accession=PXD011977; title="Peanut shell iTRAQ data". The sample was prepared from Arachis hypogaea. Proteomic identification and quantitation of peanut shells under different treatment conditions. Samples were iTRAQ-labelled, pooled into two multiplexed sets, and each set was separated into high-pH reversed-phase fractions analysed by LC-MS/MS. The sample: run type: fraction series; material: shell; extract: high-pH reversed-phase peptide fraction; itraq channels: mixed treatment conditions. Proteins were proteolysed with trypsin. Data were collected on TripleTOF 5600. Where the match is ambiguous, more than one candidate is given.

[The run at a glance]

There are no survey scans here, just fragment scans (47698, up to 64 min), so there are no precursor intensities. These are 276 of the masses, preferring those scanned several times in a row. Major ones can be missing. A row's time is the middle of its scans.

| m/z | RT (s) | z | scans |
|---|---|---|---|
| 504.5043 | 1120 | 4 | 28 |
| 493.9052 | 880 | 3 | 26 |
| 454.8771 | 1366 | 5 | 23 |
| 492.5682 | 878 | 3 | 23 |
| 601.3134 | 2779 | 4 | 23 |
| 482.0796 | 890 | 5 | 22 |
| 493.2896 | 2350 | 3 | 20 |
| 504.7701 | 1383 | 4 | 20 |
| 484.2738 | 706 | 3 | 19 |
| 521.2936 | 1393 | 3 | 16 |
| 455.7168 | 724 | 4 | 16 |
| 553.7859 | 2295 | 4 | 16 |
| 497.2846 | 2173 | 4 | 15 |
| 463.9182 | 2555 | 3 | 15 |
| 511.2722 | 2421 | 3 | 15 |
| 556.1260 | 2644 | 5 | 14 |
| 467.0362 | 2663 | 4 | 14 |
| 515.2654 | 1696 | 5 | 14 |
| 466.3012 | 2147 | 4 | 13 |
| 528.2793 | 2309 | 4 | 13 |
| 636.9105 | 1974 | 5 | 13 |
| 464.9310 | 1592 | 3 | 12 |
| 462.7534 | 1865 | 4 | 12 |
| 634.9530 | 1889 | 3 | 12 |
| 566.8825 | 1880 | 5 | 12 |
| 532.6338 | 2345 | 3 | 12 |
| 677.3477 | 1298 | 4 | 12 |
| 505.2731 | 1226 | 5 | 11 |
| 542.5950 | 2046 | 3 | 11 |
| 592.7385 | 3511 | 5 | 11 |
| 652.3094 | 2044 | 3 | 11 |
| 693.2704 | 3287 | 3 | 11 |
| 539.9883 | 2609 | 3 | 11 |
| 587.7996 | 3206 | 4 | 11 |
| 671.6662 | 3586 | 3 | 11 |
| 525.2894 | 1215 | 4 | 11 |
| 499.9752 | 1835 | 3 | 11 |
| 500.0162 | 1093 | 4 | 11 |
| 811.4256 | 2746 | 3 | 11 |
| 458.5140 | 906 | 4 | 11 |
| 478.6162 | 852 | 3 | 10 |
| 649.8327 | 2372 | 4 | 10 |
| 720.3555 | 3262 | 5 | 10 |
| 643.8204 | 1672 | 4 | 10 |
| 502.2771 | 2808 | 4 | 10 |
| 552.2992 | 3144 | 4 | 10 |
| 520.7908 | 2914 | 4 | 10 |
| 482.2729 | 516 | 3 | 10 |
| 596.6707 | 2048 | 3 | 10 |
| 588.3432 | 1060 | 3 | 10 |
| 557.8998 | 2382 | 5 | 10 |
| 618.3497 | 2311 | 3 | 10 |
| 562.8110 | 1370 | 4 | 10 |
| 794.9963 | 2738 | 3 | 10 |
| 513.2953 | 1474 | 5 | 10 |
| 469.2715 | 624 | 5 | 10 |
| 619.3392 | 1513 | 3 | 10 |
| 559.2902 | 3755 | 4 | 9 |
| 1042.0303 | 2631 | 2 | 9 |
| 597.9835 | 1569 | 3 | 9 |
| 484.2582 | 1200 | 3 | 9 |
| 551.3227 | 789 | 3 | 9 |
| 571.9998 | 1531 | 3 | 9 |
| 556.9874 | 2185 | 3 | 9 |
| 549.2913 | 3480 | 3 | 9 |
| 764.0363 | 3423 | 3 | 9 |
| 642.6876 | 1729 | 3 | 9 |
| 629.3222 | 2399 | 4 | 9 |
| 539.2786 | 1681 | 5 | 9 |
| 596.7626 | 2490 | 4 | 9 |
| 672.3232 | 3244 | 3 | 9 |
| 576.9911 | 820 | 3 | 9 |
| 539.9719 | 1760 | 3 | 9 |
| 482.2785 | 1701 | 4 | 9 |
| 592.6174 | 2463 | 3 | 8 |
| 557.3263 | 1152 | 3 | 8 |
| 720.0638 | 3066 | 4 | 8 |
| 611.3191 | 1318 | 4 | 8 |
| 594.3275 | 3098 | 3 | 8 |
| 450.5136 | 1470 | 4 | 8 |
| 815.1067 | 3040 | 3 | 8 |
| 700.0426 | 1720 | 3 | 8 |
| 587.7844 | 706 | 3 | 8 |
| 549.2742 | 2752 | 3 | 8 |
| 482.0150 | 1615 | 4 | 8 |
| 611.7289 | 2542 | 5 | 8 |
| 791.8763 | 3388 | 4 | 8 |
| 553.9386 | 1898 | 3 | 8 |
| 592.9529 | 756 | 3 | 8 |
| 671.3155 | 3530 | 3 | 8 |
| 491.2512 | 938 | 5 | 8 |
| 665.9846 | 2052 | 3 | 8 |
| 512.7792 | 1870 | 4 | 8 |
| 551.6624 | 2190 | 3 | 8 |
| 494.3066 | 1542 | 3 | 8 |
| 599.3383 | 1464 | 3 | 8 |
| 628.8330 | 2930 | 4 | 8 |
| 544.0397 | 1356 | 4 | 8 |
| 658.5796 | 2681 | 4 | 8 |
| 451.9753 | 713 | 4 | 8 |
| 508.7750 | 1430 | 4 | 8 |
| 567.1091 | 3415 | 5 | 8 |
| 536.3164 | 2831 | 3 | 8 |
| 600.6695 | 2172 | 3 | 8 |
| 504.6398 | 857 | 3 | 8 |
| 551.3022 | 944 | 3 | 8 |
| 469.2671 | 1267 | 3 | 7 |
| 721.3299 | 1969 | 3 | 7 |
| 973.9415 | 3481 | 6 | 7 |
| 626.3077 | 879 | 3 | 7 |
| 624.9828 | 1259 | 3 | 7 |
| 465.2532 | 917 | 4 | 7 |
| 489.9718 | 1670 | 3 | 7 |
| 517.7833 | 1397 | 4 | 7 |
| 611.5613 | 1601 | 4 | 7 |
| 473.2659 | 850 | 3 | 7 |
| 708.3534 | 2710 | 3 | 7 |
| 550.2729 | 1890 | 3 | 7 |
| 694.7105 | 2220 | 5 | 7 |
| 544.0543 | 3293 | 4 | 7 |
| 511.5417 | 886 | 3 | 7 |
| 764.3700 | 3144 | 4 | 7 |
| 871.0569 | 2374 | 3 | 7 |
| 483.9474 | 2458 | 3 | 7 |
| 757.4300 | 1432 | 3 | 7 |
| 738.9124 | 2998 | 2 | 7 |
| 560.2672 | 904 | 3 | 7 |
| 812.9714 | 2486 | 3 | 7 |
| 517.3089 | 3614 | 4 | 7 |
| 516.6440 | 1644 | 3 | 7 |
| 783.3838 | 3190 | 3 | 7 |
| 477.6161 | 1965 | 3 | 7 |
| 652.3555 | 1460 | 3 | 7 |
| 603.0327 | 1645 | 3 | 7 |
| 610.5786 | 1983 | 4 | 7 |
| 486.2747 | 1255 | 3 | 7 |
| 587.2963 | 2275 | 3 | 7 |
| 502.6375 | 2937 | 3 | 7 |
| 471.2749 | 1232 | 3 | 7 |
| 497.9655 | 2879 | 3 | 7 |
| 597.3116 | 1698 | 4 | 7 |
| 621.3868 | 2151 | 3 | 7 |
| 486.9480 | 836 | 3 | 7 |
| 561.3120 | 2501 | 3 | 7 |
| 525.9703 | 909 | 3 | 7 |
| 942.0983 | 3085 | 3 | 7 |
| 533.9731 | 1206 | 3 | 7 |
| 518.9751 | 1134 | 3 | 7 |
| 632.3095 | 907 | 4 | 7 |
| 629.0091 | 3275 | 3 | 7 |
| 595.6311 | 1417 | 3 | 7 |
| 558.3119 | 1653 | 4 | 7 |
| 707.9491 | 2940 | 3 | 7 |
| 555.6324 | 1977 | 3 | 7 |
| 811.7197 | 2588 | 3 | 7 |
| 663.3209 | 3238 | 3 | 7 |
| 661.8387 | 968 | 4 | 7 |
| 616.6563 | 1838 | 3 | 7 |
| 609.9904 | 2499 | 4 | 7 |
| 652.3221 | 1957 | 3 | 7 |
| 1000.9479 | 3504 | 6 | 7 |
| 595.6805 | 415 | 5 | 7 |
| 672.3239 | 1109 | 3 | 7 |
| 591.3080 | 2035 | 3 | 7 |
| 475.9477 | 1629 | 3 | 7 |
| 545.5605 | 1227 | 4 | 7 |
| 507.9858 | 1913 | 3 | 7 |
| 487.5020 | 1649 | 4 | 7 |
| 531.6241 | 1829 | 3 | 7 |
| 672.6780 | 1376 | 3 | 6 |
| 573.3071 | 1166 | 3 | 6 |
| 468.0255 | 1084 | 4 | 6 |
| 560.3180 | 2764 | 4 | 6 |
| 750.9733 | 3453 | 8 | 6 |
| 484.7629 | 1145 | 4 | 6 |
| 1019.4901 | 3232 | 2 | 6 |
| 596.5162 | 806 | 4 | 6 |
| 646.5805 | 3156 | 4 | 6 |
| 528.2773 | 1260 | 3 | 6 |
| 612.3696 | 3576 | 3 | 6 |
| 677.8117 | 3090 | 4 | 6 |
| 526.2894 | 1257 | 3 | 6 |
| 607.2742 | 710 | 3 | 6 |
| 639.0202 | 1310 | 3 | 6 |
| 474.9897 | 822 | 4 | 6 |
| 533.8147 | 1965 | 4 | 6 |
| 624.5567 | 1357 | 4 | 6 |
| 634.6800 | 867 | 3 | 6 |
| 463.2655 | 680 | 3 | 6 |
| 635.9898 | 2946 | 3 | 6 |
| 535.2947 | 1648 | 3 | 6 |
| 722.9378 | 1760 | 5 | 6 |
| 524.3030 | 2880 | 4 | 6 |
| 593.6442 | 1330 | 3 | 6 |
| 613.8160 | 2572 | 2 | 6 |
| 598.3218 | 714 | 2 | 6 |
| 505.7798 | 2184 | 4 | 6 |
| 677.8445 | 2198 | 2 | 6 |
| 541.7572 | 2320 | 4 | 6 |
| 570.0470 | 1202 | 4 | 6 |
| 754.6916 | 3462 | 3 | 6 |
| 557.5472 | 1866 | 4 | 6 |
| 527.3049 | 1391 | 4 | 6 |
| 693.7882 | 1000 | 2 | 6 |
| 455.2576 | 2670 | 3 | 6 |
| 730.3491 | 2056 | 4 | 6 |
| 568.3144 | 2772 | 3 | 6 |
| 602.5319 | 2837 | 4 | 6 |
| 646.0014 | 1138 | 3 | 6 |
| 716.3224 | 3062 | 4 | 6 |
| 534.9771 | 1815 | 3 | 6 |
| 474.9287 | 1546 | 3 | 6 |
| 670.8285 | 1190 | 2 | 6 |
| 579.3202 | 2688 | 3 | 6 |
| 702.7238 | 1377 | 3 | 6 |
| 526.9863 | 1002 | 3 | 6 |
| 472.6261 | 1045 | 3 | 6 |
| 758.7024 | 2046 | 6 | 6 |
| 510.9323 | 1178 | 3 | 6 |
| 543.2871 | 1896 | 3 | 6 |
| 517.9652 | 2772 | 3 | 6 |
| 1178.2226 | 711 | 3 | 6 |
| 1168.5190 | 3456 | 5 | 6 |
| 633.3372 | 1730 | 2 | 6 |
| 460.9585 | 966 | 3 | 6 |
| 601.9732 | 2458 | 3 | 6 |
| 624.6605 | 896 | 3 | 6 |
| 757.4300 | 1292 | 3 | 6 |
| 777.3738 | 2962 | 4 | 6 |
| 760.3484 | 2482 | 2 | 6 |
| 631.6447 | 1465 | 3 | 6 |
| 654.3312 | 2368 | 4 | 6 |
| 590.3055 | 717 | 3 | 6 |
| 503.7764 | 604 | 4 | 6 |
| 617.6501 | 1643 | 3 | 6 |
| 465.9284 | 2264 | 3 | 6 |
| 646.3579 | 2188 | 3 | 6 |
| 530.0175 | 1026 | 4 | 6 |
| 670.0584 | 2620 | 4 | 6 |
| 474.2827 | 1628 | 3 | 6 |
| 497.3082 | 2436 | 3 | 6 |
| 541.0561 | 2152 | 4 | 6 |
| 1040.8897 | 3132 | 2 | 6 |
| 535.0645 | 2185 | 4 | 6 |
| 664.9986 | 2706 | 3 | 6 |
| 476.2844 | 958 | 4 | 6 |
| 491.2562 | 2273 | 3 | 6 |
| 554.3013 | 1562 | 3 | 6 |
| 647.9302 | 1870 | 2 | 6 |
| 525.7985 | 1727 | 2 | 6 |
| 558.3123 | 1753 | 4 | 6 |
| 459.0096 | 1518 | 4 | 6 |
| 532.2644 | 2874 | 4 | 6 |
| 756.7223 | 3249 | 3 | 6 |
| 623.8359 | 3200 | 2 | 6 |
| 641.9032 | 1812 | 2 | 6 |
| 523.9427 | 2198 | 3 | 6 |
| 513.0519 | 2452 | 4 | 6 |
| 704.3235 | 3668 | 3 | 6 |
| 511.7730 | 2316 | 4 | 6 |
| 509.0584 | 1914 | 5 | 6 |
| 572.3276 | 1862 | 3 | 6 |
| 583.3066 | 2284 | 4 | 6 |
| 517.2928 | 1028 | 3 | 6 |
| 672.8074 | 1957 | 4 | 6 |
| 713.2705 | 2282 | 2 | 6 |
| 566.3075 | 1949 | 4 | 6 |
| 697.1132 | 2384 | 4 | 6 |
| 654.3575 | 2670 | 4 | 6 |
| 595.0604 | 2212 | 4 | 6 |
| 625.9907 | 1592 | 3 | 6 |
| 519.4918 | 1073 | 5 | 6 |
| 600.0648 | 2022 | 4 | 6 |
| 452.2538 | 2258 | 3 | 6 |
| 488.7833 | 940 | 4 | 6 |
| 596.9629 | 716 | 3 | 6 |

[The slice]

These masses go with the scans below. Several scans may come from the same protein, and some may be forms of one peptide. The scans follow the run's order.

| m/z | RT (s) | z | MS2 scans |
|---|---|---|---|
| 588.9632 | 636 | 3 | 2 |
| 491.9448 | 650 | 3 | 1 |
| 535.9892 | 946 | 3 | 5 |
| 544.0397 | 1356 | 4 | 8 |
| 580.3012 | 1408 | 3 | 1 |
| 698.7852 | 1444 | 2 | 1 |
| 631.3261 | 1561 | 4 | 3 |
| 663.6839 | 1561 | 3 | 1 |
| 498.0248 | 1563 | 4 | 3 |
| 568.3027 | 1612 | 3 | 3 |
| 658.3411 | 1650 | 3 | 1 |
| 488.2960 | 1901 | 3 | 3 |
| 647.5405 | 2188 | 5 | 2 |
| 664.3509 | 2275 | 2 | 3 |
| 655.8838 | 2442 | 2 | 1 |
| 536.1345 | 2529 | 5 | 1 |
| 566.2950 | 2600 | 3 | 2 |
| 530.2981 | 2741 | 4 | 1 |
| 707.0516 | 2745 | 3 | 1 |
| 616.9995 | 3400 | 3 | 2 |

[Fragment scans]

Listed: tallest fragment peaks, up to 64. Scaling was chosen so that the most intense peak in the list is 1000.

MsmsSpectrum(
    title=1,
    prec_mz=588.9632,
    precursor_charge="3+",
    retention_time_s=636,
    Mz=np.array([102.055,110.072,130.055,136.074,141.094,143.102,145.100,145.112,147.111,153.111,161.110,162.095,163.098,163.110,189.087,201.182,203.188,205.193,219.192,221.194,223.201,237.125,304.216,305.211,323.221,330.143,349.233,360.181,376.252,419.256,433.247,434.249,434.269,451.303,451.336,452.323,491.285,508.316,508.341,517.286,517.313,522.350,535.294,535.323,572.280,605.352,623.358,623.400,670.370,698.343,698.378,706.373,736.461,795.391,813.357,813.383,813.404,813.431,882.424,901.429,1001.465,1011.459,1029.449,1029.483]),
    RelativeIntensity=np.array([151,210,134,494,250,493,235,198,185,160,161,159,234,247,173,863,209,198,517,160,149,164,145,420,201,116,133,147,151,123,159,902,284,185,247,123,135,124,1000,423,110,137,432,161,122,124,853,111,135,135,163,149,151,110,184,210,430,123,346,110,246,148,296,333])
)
Assignment: [iTRAQ8plex]-ETYDSELN[Deamidated]GK[iTRAQ8plex] (confidence 99%)
Protein: Protein argonaute (Ahy_A07g031552, A0A445C479)
Assigned peaks: 102.055 is imm. E; 136.074 is imm. Y; 305.211 is cleaved tag; 433.247 is y5++; 434.249 is b1; 451.303 is y1; 508.341 is y2; 517.286 is b2-H2O; 535.294 is b2; 605.352 is y3-H2O; 623.358 is y3; 670.370 is a3; 698.378 is b3; 736.461 is y4; 795.391 is b4-H2O; 813.383 is b4; 882.424 is b5-H2O; 1001.465 is a6; 1011.459 is b6-H2O; 1029.483 is b6

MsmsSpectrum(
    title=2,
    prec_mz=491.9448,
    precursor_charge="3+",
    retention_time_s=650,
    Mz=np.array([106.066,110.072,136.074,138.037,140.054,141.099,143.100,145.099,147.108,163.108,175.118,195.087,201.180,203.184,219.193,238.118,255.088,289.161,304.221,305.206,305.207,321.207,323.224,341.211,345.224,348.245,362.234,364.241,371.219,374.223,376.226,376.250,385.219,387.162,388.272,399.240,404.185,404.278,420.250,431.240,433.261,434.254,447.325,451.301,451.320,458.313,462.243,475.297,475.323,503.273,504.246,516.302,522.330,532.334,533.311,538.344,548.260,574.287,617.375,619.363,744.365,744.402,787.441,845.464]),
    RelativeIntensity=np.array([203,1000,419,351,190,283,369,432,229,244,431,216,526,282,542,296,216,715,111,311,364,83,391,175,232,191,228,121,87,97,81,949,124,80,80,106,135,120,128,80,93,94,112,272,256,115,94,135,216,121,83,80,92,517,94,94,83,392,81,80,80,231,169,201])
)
Assignment: [iTRAQ8plex]-AVGPTGLAVDNR (confidence 99%)
Protein: Subtilisin-like protease SBT1.7 (Ahy_A01g003473, A0A445ETI5)
Assigned peaks: 175.118 is y1; 289.161 is y2; 305.207 is cleaved tag; 341.211 is internal GLAV; 348.245 is a1; 376.250 is b1; 387.162 is y3-NH3; 404.185 is y3; 447.325 is a2; 475.323 is b2; 503.273 is y4; 532.334 is b3; 574.287 is y5; 744.402 is y7; 787.441 is b6; 845.464 is y8

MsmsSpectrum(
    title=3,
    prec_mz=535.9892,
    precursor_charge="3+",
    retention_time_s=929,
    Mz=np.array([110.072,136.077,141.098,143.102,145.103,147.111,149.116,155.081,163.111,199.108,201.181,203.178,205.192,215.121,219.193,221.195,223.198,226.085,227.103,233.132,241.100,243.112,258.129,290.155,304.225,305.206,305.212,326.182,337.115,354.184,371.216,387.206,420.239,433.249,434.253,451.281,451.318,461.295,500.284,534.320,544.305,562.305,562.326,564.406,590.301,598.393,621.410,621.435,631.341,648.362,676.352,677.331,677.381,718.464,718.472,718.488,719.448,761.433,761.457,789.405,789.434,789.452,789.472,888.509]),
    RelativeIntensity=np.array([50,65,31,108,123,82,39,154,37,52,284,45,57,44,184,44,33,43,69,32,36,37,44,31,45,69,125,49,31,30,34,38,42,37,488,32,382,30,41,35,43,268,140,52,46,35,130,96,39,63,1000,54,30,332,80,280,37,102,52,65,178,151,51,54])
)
Assignment: [iTRAQ8plex]-EQNIVPGIK[iTRAQ8plex] (confidence 99%)
Protein: Fructose-bisphosphate aldolase (Ahy_A03g016351, A0A445E302)
Assigned peaks: 155.081 is internal PG; 243.112 is internal QN; 305.212 is cleaved tag; 434.253 is b1; 451.318 is y1; 534.320 is a2; 544.305 is b2-H2O; 562.305 is b2; 564.406 is y2; 621.435 is y3; 648.362 is a3; 676.352 is b3; 718.472 is y4; 761.433 is a4; 789.434 is b4; 888.509 is b5

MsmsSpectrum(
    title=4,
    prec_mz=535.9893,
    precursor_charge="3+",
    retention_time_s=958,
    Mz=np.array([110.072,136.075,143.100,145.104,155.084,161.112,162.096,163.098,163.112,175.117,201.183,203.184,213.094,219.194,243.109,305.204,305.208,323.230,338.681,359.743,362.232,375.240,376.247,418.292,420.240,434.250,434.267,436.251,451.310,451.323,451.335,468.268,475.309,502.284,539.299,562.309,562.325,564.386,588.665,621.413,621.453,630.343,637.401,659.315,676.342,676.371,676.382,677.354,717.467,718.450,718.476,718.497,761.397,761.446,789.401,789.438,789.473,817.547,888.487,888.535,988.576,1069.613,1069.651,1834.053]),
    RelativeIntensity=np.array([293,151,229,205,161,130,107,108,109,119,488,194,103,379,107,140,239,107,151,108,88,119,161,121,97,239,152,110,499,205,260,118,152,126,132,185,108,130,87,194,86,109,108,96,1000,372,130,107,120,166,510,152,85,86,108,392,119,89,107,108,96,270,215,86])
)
Same precursor as scan 3 and at about the same time. The peaks in common include that scan's b1, b2, b4, y1 and y4.
Assignment: [iTRAQ8plex]-EQNIVPGIK[iTRAQ8plex] (confidence 99%)
Protein: Fructose-bisphosphate aldolase (Ahy_A03g016351, A0A445E302)
Assigned peaks: 305.208 is cleaved tag; 359.743 is y4++; 434.250 is b1; 451.323 is y1; 562.309 is b2; 564.386 is y2; 621.413 is y3; 659.315 is b3-NH3; 676.371 is b3; 718.476 is y4; 761.446 is a4; 789.438 is b4; 817.547 is y5; 888.487 is b5

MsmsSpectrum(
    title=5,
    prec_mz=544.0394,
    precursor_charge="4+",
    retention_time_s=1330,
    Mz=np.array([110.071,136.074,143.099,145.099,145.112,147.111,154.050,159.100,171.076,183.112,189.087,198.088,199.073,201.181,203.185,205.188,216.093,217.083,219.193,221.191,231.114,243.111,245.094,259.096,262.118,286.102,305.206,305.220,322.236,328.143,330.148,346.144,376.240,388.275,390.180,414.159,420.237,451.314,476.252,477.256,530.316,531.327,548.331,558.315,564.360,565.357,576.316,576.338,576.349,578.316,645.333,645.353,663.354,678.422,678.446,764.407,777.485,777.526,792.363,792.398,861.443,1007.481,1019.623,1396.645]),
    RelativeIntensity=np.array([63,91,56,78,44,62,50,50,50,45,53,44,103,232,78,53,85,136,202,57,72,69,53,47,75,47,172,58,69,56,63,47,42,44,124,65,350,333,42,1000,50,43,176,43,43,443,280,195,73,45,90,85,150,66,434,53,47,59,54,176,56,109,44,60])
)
Assignment: [iTRAQ8plex]-DGVSESQFNQVLNK[iTRAQ8plex] (confidence 99%)
Protein: Protein argonaute (Ahy_A07g031552, A0A445C479)
Assigned peaks: 189.087 is internal SE-CO; 198.088 is internal SQ-H2O; 199.073 is internal SE-H2O; 216.093 is internal SQ; 217.083 is internal SE; 243.111 is internal NQ; 262.118 is internal FN; 305.206 is cleaved tag; 390.180 is internal QFN; 420.237 is b1; 451.314 is y1; 477.256 is b2; 548.331 is a3; 558.315 is b3-H2O; 565.357 is y2; 576.338 is b3; 645.353 is b4-H2O; 663.354 is b4; 678.446 is y3; 764.407 is a5; 777.526 is y4; 792.398 is b5; 861.443 is b6-H2O; 1007.481 is b7; 1019.623 is y6; 1396.645 is b10

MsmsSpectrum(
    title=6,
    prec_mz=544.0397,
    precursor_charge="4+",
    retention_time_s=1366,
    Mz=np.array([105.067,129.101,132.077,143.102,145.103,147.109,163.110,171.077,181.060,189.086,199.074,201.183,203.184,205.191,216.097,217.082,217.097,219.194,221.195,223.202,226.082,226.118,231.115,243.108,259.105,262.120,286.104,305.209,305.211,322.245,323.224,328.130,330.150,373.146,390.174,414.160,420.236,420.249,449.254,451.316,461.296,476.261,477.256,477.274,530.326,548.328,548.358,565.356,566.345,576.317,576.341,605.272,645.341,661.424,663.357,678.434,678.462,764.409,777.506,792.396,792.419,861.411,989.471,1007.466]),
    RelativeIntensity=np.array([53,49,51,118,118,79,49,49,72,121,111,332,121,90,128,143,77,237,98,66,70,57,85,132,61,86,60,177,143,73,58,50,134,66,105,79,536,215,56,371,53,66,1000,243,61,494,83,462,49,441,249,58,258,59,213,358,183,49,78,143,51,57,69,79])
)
The same precursor as scan 5. Recurring here: that scan's b1, b2, b4, b5, y1, y2 and y3.
Assignment: [iTRAQ8plex]-DGVSESQFNQVLNK[iTRAQ8plex] (confidence 99%)
Protein: Protein argonaute (Ahy_A07g031552, A0A445C479)
Assigned peaks: 189.086 is internal SE-CO; 216.097 is internal SQ; 217.082 is internal SE; 243.108 is internal NQ; 262.120 is internal FN; 305.209 is cleaved tag; 390.174 is internal QFN; 420.236 is b1; 451.316 is y1; 477.256 is b2; 548.328 is a3; 565.356 is y2; 576.317 is b3; 645.341 is b4-H2O; 663.357 is b4; 678.434 is y3; 764.409 is a5; 777.506 is y4; 792.396 is b5; 861.411 is b6-H2O; 989.471 is b7-H2O

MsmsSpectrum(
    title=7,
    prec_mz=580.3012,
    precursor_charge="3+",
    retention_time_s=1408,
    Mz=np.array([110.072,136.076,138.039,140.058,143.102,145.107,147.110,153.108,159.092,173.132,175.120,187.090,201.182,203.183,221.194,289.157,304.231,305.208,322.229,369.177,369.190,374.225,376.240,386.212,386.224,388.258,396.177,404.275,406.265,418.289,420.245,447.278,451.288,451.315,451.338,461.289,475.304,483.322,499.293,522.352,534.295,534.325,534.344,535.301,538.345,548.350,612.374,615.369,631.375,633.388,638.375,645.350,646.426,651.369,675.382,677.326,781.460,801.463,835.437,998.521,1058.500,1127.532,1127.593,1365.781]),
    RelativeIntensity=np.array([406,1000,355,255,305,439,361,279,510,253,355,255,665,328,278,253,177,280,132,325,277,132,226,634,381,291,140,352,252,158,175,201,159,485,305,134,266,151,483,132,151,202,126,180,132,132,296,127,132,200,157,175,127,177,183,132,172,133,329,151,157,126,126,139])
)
Assignment: [iTRAQ8plex]-TQVSDYELIPGGR (confidence 99%)
Protein: HECT-type E3 ubiquitin transferase (Ahy_B07g086471, A0A444Y9S2)
Assigned peaks: 136.076 is imm. Y; 175.120 is y1; 289.157 is y3; 305.208 is cleaved tag; 369.190 is y4-NH3; 386.212 is y4; 406.265 is b1; 499.293 is y5; 534.325 is b2; 612.374 is y6; 615.369 is b3-H2O; 633.388 is b3; 835.437 is b5; 998.521 is b6; 1127.532 is b7

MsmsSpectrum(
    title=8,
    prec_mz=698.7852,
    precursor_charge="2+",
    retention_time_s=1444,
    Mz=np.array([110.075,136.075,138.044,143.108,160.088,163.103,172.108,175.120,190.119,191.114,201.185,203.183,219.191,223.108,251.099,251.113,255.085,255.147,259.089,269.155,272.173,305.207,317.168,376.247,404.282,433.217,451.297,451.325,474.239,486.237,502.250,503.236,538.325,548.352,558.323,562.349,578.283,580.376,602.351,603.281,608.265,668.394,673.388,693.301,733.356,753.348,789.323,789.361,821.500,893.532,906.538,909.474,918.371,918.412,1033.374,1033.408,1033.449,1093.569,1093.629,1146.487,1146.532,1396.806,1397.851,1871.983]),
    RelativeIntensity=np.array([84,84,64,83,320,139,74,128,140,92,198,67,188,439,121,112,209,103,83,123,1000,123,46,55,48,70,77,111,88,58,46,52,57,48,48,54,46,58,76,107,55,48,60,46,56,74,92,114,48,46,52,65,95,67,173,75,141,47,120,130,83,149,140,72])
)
Assignment: SYLDEWESDPR (confidence 99%)
Protein: 3-hydroxyisobutyryl-CoA hydrolase (Ahy_A03g014327, A0A445DXE5)
Assigned peaks: 136.075 is imm. Y; 175.120 is y1; 223.108 is a2; 251.099 is b2; 255.147 is y2-NH3; 272.173 is y2; 474.239 is y4; 603.281 is y5; 608.265 is b5; 789.361 is y6; 918.412 is y7; 1033.408 is y8; 1146.487 is y9

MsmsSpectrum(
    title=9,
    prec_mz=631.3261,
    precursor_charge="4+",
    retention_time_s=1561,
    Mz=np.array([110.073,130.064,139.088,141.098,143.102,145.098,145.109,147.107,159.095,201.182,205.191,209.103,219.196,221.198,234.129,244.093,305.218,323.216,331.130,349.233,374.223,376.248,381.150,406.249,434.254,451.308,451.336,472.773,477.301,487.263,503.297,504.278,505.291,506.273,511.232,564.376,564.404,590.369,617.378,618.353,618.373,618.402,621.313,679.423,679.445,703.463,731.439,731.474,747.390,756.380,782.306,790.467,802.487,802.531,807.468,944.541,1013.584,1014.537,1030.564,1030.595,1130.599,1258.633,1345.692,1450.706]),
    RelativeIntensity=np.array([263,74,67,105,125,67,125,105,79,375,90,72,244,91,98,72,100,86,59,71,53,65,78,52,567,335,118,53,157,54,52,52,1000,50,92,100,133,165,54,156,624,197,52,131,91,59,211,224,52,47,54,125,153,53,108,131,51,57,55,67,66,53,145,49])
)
Assignment: [iTRAQ8plex]-EALLANNFSQDAHQDIK[iTRAQ8plex] (confidence 99%)
Protein: 3-hydroxyisobutyryl-CoA hydrolase (Ahy_A03g014327, A0A445DXE5)
Assigned peaks: 110.073 is imm. H; 209.103 is internal AH; 244.093 is internal QD; 381.150 is internal HQD; 406.249 is a1; 434.254 is b1; 451.308 is y1; 472.773 is y5++; 477.301 is a2; 505.291 is b2; 564.404 is y2; 590.369 is a3; 618.373 is b3; 621.313 is y8-NH3++; 679.423 is y3; 703.463 is a4; 731.474 is b4; 790.467 is y4-NH3; 802.487 is b5; 807.468 is y4; 944.541 is y5; 1030.595 is b7; 1130.599 is y7; 1258.633 is y8; 1345.692 is y9

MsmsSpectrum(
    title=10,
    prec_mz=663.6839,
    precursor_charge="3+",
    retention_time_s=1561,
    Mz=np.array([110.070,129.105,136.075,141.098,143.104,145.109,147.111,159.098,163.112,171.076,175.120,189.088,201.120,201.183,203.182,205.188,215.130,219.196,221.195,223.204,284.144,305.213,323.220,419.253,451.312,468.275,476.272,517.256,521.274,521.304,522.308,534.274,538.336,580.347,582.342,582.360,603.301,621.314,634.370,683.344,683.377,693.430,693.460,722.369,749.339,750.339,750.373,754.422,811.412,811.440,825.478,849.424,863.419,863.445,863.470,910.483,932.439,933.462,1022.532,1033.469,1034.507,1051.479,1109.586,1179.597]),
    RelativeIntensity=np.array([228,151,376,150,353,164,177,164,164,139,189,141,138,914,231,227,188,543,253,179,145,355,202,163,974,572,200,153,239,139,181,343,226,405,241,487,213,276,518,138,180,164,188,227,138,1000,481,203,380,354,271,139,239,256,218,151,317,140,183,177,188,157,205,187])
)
Assignment: [iTRAQ8plex]-NDSELSTLSGVMK[iTRAQ8plex] (confidence 99%)
Protein: 3-hydroxyisobutyryl-CoA hydrolase (Ahy_A03g014327, A0A445DXE5)
Assigned peaks: 305.213 is cleaved tag; 419.253 is b1; 451.312 is y1; 517.256 is b2-NH3; 534.274 is b2; 582.360 is y2; 603.301 is b3-H2O; 621.314 is b3; 722.369 is a4; 750.373 is b4; 825.478 is y5; 863.445 is b5; 932.439 is b6-H2O; 933.462 is b6-NH3; 1034.507 is b7-NH3; 1109.586 is y8-NH3

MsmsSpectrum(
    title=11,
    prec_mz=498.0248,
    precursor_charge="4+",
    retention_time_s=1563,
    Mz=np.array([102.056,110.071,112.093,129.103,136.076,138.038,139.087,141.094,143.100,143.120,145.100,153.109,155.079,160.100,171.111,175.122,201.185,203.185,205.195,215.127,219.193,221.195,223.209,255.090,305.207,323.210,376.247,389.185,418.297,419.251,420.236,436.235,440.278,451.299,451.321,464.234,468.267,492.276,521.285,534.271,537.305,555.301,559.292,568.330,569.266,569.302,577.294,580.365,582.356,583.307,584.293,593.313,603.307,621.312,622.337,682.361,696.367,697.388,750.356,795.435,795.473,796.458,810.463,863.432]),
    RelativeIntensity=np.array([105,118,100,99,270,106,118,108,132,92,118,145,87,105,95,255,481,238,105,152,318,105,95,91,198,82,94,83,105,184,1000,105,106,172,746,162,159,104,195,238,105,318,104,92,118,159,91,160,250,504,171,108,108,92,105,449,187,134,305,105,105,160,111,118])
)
Same neutral mass as scan 10, at another charge and at about the same time. The peaks in common include that scan's b1, b2, b3, b4, b5, y1 and y2.
Assignment: [iTRAQ8plex]-NDSELSTLSGVMK[iTRAQ8plex] (confidence 99%)
Protein: 3-hydroxyisobutyryl-CoA hydrolase (Ahy_A03g014327, A0A445DXE5)
Assigned peaks: 102.056 is imm. E; 305.207 is cleaved tag; 419.251 is b1; 451.321 is y1; 534.271 is b2; 555.301 is y8-NH3++; 582.356 is y2; 593.313 is a3; 603.307 is b3-H2O; 621.312 is b3; 750.356 is b4; 863.432 is b5

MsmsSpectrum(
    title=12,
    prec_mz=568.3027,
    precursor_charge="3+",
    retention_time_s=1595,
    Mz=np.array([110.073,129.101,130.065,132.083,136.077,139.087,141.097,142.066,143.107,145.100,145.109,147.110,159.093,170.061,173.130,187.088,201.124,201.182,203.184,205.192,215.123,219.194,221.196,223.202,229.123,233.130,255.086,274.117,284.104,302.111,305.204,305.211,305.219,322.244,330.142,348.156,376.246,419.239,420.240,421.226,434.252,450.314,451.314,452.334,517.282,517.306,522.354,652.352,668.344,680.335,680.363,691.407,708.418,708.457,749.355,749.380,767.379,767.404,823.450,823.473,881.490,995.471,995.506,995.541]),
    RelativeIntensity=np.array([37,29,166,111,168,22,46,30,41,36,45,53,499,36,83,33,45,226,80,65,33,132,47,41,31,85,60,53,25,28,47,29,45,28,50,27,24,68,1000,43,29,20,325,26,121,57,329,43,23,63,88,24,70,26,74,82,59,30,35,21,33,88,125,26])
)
Assignment: [iTRAQ8plex]-DPYSLDWAK[iTRAQ8plex] (confidence 99%)
Protein: Protein argonaute (Ahy_A07g031552, A0A445C479)
Assigned peaks: 136.077 is imm. Y; 159.093 is imm. W; 173.130 is internal SL-CO; 201.124 is internal SL; 274.117 is internal DW-CO; 302.111 is internal DW; 305.211 is cleaved tag; 330.142 is internal PYS-H2O; 348.156 is internal PYS; 420.240 is b1; 451.314 is y1; 517.282 is b2; 522.354 is y2; 652.352 is a3; 680.363 is b3; 691.407 is y3-NH3; 708.418 is y3; 749.380 is b4-H2O; 767.379 is b4; 823.473 is y4; 995.506 is b6

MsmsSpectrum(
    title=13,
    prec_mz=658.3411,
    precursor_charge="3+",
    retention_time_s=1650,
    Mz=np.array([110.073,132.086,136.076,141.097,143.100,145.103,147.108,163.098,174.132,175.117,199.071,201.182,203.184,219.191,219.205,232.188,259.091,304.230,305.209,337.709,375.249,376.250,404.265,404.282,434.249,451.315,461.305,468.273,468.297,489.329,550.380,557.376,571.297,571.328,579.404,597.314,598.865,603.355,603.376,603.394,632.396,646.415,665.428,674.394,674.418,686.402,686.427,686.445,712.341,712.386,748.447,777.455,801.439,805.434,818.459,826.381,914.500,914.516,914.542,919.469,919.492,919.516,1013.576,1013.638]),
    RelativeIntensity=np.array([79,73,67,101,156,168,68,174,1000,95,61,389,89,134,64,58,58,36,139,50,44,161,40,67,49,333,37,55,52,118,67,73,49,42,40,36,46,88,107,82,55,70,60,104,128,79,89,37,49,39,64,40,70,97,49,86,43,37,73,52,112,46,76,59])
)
Assignment: [iTRAQ8plex]-ALNAMNLEM[Oxidation]DVK[iTRAQ8plex] (confidence 98%)
Protein: 3-hydroxyisobutyryl-CoA hydrolase (Ahy_A03g014327, A0A445DXE5)
Assigned peaks: 305.209 is cleaved tag; 376.250 is b1; 451.315 is y1; 489.329 is b2; 550.380 is y2; 603.376 is b3; 646.415 is a4; 665.428 is y3; 674.418 is b4; 748.447 is y4-CH4SO; 777.455 is a5; 805.434 is b5; 919.492 is b6

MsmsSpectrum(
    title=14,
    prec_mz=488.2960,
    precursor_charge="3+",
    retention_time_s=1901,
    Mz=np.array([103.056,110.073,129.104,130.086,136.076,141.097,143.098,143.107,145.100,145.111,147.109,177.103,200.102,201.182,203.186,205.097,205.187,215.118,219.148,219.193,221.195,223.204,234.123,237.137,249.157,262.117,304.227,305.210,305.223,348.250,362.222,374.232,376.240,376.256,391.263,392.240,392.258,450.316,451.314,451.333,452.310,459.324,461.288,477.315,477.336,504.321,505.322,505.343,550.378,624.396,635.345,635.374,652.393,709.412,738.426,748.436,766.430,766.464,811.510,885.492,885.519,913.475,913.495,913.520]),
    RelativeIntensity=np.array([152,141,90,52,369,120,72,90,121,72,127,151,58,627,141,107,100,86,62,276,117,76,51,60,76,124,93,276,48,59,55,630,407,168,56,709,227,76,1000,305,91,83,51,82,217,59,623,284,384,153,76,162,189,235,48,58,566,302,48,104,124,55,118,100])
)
Assignment: [iTRAQ8plex]-SLFGGFVK[iTRAQ8plex] (confidence 99%)
Protein: Diphosphomevalonate decarboxylase (DS421_19g670930, A0A6B9VGZ8)
Assigned peaks: 262.117 is internal FGG; 305.210 is cleaved tag; 392.240 is b1; 451.314 is y1; 452.310 is y1 M+1; 477.336 is a2; 505.322 is b2; 550.378 is y2; 624.396 is a3; 652.393 is b3; 709.412 is b4; 748.436 is b5-H2O; 766.430 is b5; 913.520 is b6

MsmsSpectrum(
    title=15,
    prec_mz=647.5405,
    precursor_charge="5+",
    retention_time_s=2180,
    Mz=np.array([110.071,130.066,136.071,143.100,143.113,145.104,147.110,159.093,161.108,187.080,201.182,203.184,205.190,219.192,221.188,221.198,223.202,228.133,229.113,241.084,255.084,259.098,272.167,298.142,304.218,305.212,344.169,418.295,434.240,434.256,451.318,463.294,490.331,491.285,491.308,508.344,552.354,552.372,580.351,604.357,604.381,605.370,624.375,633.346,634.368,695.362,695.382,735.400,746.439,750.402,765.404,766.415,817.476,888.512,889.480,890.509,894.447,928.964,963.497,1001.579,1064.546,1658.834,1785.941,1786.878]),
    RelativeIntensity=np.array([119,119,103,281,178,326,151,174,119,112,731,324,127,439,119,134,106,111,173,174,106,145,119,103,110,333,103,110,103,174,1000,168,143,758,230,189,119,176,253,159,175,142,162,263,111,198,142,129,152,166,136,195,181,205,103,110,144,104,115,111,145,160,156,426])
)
Assignment: [iTRAQ8plex]-WIMGK[iTRAQ8plex]EEDGSDSLAVQLADEK[iTRAQ8plex] (confidence 90%)
Protein: Diphosphomevalonate decarboxylase (DS421_19g670930, A0A6B9VGZ8)
Assigned peaks: 159.093 is imm. W; 305.212 is cleaved tag; 451.318 is y1; 463.294 is a1; 491.285 is b1; 580.351 is y2; 604.357 is b5-NH3++; 604.381 is b2; 695.382 is y3; 735.400 is b3; 750.402 is internal MGK[iTRAQ8plex]E; 766.415 is y4; 928.964 is b11++; 963.497 is b12-H2O++; 1064.546 is b14++

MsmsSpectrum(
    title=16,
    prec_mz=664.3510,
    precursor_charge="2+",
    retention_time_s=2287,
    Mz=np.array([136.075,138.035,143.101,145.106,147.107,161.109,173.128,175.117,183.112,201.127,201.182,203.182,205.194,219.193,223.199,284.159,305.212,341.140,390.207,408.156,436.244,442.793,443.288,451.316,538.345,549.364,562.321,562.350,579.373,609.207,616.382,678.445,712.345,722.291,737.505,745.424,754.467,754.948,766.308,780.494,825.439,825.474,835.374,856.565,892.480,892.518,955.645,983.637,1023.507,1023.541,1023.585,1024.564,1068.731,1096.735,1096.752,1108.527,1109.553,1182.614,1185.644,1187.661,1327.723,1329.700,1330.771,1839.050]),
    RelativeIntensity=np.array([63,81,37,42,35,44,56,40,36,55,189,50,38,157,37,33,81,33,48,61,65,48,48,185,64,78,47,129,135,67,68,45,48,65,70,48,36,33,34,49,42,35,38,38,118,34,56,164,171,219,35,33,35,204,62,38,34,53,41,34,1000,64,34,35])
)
Assignment: [iTRAQ8plex]-MFELIQSR (confidence 90%)
Protein: Protein argonaute (Ahy_A07g031552, A0A445C479)
Assigned peaks: 175.117 is y1; 305.212 is cleaved tag; 390.207 is y3; 436.244 is b1; 616.382 is y5; 712.345 is b3; 745.424 is y6; 825.439 is b4; 892.480 is y7; 1327.723 is precursor

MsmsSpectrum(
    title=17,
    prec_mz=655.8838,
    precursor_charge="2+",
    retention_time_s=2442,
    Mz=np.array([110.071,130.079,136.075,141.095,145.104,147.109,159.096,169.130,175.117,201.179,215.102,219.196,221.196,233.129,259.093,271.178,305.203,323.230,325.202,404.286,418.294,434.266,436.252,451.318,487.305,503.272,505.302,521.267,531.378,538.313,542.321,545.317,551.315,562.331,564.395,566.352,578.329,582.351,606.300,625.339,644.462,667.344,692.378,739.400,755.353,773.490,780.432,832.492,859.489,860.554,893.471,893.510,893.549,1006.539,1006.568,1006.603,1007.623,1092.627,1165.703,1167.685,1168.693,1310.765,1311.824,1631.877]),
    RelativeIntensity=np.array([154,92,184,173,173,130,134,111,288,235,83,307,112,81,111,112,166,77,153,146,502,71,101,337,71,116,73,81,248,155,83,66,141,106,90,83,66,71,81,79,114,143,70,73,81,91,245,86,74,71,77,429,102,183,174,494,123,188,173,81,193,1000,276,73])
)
Assignment: [iTRAQ8plex]-LLIESYLR (confidence 99%)
Protein: Pentatricopeptide repeat-containing protein (Ahy_B09g096424, A0A444XKH5)
Assigned peaks: 136.075 is imm. Y; 175.117 is y1; 271.178 is y2-NH3; 418.294 is b1; 521.267 is y4-NH3; 531.378 is b2; 538.313 is y4; 644.462 is b3; 667.344 is y5; 773.490 is b4; 780.432 is y6; 860.554 is b5; 893.510 is y7

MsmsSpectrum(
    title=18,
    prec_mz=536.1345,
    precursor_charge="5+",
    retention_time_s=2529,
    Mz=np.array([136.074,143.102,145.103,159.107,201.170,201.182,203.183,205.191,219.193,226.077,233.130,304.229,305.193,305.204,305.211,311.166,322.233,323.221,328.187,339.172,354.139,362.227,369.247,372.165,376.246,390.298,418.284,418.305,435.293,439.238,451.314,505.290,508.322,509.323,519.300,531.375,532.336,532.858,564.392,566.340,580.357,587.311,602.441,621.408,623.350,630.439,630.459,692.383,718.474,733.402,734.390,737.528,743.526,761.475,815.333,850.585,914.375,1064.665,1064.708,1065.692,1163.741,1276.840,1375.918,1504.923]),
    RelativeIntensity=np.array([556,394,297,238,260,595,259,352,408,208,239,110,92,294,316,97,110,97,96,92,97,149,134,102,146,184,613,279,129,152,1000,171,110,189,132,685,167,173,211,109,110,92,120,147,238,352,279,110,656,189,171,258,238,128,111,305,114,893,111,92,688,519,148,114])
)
Relative to scan 4, the neutral mass is about 1070.69 Da heavier. Recurring here: that scan's y1, y2, y3 and y4. Moved by the same mass: that scan's b1 to 1504.923 (b8 here).
Assignment: [iTRAQ8plex]-K[iTRAQ8plex]IVDVLVEQNIVPGIK[iTRAQ8plex] (confidence 99%)
Protein: Fructose-bisphosphate aldolase (Ahy_A03g016351, A0A445E302)
Assigned peaks: 305.211 is cleaved tag; 328.187 is internal IVD; 369.247 is b1++; 451.314 is y1; 532.858 is b4++; 564.392 is y2; 621.408 is y3; 692.383 is y10-NH3++; 718.474 is y4; 737.528 is b1; 850.585 is b2; 1064.708 is b4; 1163.741 is b5; 1276.840 is b6; 1375.918 is b7; 1504.923 is b8

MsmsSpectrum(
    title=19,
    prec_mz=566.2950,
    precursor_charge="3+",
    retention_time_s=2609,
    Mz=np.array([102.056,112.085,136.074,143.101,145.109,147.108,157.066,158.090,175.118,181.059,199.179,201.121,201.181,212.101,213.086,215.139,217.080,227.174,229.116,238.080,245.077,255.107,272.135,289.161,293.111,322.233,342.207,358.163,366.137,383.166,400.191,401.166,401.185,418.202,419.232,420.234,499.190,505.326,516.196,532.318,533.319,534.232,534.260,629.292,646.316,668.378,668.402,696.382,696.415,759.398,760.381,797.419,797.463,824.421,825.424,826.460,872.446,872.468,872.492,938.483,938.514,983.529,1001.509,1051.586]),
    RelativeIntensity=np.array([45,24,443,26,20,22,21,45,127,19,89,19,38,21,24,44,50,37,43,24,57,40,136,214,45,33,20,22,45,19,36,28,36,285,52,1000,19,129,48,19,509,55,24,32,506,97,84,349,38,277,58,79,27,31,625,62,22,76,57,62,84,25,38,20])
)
Assignment: [iTRAQ8plex]-DLYEILLDENR (confidence 99%)
Protein: Activator of Hsp90 ATPase AHSA1-like N-terminal domain-containing protein (Ahy_B06g080137, A0A444YH54)
Assigned peaks: 102.056 is imm. E; 112.085 is imm. R-NH3; 136.074 is imm. Y; 158.090 is y1-NH3; 175.118 is y1; 199.179 is internal IL-CO; 201.121 is internal LD-CO; 217.080 is internal DE-CO; 227.174 is internal IL; 229.116 is internal LD; 245.077 is internal DE; 272.135 is y2-NH3; 289.161 is y2; 293.111 is internal YE; 358.163 is internal LDE; 400.191 is y3-H2O; 401.185 is y3-NH3; 418.202 is y3; 420.234 is b1; 505.326 is a2; 516.196 is y4-NH3; 533.319 is b2; 629.292 is y5-NH3; 646.316 is y5; 668.402 is a3; 696.382 is b3; 759.398 is y6; 797.419 is a4; 825.424 is b4; 872.492 is y7; 938.514 is b5; 983.529 is y8-H2O; 1001.509 is y8; 1051.586 is b6

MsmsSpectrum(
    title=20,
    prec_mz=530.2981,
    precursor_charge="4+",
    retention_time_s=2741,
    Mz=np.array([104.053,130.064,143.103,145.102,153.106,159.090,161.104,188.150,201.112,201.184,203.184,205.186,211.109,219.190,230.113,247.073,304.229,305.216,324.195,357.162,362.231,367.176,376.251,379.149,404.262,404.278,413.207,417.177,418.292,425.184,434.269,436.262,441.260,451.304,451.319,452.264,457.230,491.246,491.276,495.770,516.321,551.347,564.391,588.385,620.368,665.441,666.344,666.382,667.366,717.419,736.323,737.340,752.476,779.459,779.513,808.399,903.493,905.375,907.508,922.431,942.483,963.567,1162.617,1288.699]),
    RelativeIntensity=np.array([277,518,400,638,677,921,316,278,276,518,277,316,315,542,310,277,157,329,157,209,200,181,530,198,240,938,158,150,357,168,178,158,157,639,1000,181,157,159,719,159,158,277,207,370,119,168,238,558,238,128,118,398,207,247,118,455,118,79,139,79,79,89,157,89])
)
Assignment: [iTRAQ8plex]-VFDLQTATWSTLK[iTRAQ8plex] (confidence 99%)
Protein: ACB domain-containing protein (Ahy_A09g044692, A0A445BKI9)
Assigned peaks: 159.090 is imm. W; 404.278 is b1; 451.319 is y1; 551.347 is b2; 564.391 is y2; 665.441 is y3; 666.382 is b3; 752.476 is y4; 779.459 is b4; 907.508 is b5; 1162.617 is b8-H2O

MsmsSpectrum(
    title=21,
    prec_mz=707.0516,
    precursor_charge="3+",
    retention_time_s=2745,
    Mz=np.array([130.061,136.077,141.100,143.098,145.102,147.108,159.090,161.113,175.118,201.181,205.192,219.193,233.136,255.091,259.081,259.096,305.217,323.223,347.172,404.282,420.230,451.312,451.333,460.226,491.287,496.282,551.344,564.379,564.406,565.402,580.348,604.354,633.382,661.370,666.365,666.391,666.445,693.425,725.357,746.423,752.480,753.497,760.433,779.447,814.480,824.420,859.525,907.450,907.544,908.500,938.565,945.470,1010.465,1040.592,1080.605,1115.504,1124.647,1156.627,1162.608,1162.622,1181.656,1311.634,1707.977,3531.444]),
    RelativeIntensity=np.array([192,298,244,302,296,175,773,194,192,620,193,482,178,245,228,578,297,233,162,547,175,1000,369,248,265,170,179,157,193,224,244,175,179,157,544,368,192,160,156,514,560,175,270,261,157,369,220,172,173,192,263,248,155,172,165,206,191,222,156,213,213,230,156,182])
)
Compared with scan 20, the neutral mass is about 0.97 Da heavier. Recurring here: scan 20's b1, b2, b4, y1 and y4.
Assignment: [iTRAQ8plex]-VFDLQ[Deamidated]TATWSTLK[iTRAQ8plex] (confidence 85%); else [iTRAQ8plex]-VFDLQTATWSTLK[iTRAQ8plex] picked at isotope +1 (confidence 15%)
Protein: ACB domain-containing protein (Ahy_A09g044692, A0A445BKI9)
Assigned peaks (best match): 159.090 is imm. W; 305.217 is cleaved tag; 404.282 is b1; 451.312 is y1; 551.344 is b2; 564.406 is y2; 666.365 is b3; 752.480 is y4; 779.447 is b4; 908.500 is b5; 938.565 is y5; 1080.605 is b7; 1181.656 is b8

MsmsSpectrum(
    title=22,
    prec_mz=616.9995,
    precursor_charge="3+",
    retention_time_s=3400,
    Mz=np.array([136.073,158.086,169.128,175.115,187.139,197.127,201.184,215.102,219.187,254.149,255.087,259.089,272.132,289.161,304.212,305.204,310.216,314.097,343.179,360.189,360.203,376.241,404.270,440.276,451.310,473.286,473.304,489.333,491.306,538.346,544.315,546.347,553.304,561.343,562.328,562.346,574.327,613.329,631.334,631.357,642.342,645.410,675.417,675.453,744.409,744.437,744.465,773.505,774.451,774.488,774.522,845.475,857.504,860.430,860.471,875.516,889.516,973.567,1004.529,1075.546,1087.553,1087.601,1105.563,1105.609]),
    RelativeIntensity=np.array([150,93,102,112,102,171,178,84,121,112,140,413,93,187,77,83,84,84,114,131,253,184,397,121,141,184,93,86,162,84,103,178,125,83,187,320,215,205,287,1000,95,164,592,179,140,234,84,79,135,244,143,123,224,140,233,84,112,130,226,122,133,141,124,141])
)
Assignment: [iTRAQ8plex]-VSALVN[Deamidated]DTIGTLAGGR (confidence 98%)
Protein: Phosphotransferase (Ahy_A03g014503, A0A445DXW4)
Assigned peaks: 158.086 is y1-NH3; 175.115 is y1; 215.102 is internal VN[Deamidated]; 272.132 is y3-NH3; 289.161 is y3; 343.179 is y4-NH3; 360.203 is y4; 404.270 is b1; 473.286 is y5; 473.304 is b2-H2O; 491.306 is b2; 544.315 is b3-H2O; 562.346 is b3; 574.327 is y6; 613.329 is y7-H2O; 631.357 is y7; 675.417 is b4; 744.437 is y8; 774.488 is b5; 845.475 is y9; 889.516 is b6; 1004.529 is b7; 1075.546 is y11; 1087.601 is b8-H2O; 1105.609 is b8

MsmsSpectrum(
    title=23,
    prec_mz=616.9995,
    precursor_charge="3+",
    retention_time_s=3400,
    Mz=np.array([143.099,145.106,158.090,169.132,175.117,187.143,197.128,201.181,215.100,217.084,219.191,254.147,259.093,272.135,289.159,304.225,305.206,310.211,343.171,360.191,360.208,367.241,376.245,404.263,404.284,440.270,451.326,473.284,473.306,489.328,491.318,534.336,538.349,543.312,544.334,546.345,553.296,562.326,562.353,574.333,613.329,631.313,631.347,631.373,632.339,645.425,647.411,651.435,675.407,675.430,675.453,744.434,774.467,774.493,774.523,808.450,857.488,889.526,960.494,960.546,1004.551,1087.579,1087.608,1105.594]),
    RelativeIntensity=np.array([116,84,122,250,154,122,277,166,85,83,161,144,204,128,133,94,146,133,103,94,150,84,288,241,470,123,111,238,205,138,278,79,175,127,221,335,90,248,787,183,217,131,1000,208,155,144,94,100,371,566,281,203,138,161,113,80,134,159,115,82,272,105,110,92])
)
The same precursor as scan 22 and at about the same time. Recurring here: that scan's b7, b8, y1, y3, y5, y6, y7 and y8.
Assignment: [iTRAQ8plex]-VSALVN[Deamidated]DTIGTLAGGR (confidence 99%)
Protein: Phosphotransferase (Ahy_A03g014503, A0A445DXW4)
Assigned peaks: 158.090 is y1-NH3; 175.117 is y1; 215.100 is internal VN[Deamidated]; 217.084 is internal DT; 272.135 is y3-NH3; 289.159 is y3; 305.206 is cleaved tag; 343.171 is y4-NH3; 360.191 is y4; 404.284 is b1; 473.284 is y5; 473.306 is b2-H2O; 491.318 is b2; 534.336 is a3; 544.334 is b3-H2O; 562.353 is b3; 574.333 is y6; 613.329 is y7-H2O; 631.347 is y7; 632.339 is y7 M+1; 675.430 is b4; 744.434 is y8; 774.493 is b5; 889.526 is b6; 960.494 is y10; 1004.551 is b7; 1087.608 is b8-H2O; 1105.594 is b8

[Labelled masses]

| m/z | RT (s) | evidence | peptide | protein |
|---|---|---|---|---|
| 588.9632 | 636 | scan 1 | [iTRAQ8plex]-ETYDSELN[Deamidated]GK[iTRAQ8plex] | Protein argonaute (A0A445C479) |
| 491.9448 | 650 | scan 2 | [iTRAQ8plex]-AVGPTGLAVDNR | Subtilisin-like protease SBT1.7 (A0A445ETI5) |
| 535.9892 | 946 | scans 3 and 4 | [iTRAQ8plex]-EQNIVPGIK[iTRAQ8plex] | Fructose-bisphosphate aldolase (A0A445E302) |
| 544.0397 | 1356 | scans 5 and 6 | [iTRAQ8plex]-DGVSESQFNQVLNK[iTRAQ8plex] | Protein argonaute (A0A445C479) |
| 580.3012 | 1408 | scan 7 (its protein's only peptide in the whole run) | [iTRAQ8plex]-TQVSDYELIPGGR | HECT-type E3 ubiquitin transferase (A0A444Y9S2) (rests on one peptide) |
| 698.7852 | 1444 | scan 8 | SYLDEWESDPR | 3-hydroxyisobutyryl-CoA hydrolase (A0A445DXE5) |
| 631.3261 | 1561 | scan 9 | [iTRAQ8plex]-EALLANNFSQDAHQDIK[iTRAQ8plex] | 3-hydroxyisobutyryl-CoA hydrolase (A0A445DXE5) |
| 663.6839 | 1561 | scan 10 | [iTRAQ8plex]-NDSELSTLSGVMK[iTRAQ8plex] | 3-hydroxyisobutyryl-CoA hydrolase (A0A445DXE5) |
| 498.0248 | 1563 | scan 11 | [iTRAQ8plex]-NDSELSTLSGVMK[iTRAQ8plex] | 3-hydroxyisobutyryl-CoA hydrolase (A0A445DXE5) |
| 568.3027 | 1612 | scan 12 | [iTRAQ8plex]-DPYSLDWAK[iTRAQ8plex] | Protein argonaute (A0A445C479) |
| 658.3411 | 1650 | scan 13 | [iTRAQ8plex]-ALNAMNLEM[Oxidation]DVK[iTRAQ8plex] | 3-hydroxyisobutyryl-CoA hydrolase (A0A445DXE5) |
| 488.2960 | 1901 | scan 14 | [iTRAQ8plex]-SLFGGFVK[iTRAQ8plex] | Diphosphomevalonate decarboxylase (A0A6B9VGZ8) |
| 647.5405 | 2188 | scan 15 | [iTRAQ8plex]-WIMGK[iTRAQ8plex]EEDGSDSLAVQLADEK[iTRAQ8plex] | Diphosphomevalonate decarboxylase (A0A6B9VGZ8) |
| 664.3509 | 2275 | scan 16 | [iTRAQ8plex]-MFELIQSR | Protein argonaute (A0A445C479) |
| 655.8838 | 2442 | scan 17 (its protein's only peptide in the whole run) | [iTRAQ8plex]-LLIESYLR | Pentatricopeptide repeat-containing protein (A0A444XKH5) (rests on one peptide) |
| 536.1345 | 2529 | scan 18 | [iTRAQ8plex]-K[iTRAQ8plex]IVDVLVEQNIVPGIK[iTRAQ8plex] | Fructose-bisphosphate aldolase (A0A445E302) |
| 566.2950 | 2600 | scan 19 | [iTRAQ8plex]-DLYEILLDENR | Activator of Hsp90 ATPase AHSA1-like N-terminal domain-containing protein (A0A444YH54) |
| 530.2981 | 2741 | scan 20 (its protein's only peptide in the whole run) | [iTRAQ8plex]-VFDLQTATWSTLK[iTRAQ8plex] | ACB domain-containing protein (A0A445BKI9) (rests on one peptide) |
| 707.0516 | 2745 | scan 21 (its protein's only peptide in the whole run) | [iTRAQ8plex]-VFDLQ[Deamidated]TATWSTLK[iTRAQ8plex] | ACB domain-containing protein (A0A445BKI9) (rests on one peptide) |
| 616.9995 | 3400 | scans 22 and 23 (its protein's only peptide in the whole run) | [iTRAQ8plex]-VSALVN[Deamidated]DTIGTLAGGR | Phosphotransferase (A0A445DXW4) (rests on one peptide) |

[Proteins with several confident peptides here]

- Scans 1, 5, 6, 12 and 16: 4 peptides of Protein argonaute (Ahy_A07g031552, A0A445C479). These scans cover residues 106-115, 294-302, 550-557 and 729-742 of its 911 residues.
- Scans 3, 4 and 18: 2 peptides of Fructose-bisphosphate aldolase (Ahy_A03g016351, A0A445E302). These scans cover residues 133-148 of its 400 residues.
- Scans 8, 9, 10, 11 and 13: 4 peptides of 3-hydroxyisobutyryl-CoA hydrolase (Ahy_A03g014327, A0A445DXE5). These scans cover residues 73-84, 87-97, 278-294 and 381-393 of its 454 residues.
- Scans 14 and 15: 2 peptides of Diphosphomevalonate decarboxylase (DS421_19g670930, A0A6B9VGZ8). These scans cover residues 169-197 of its 420 residues.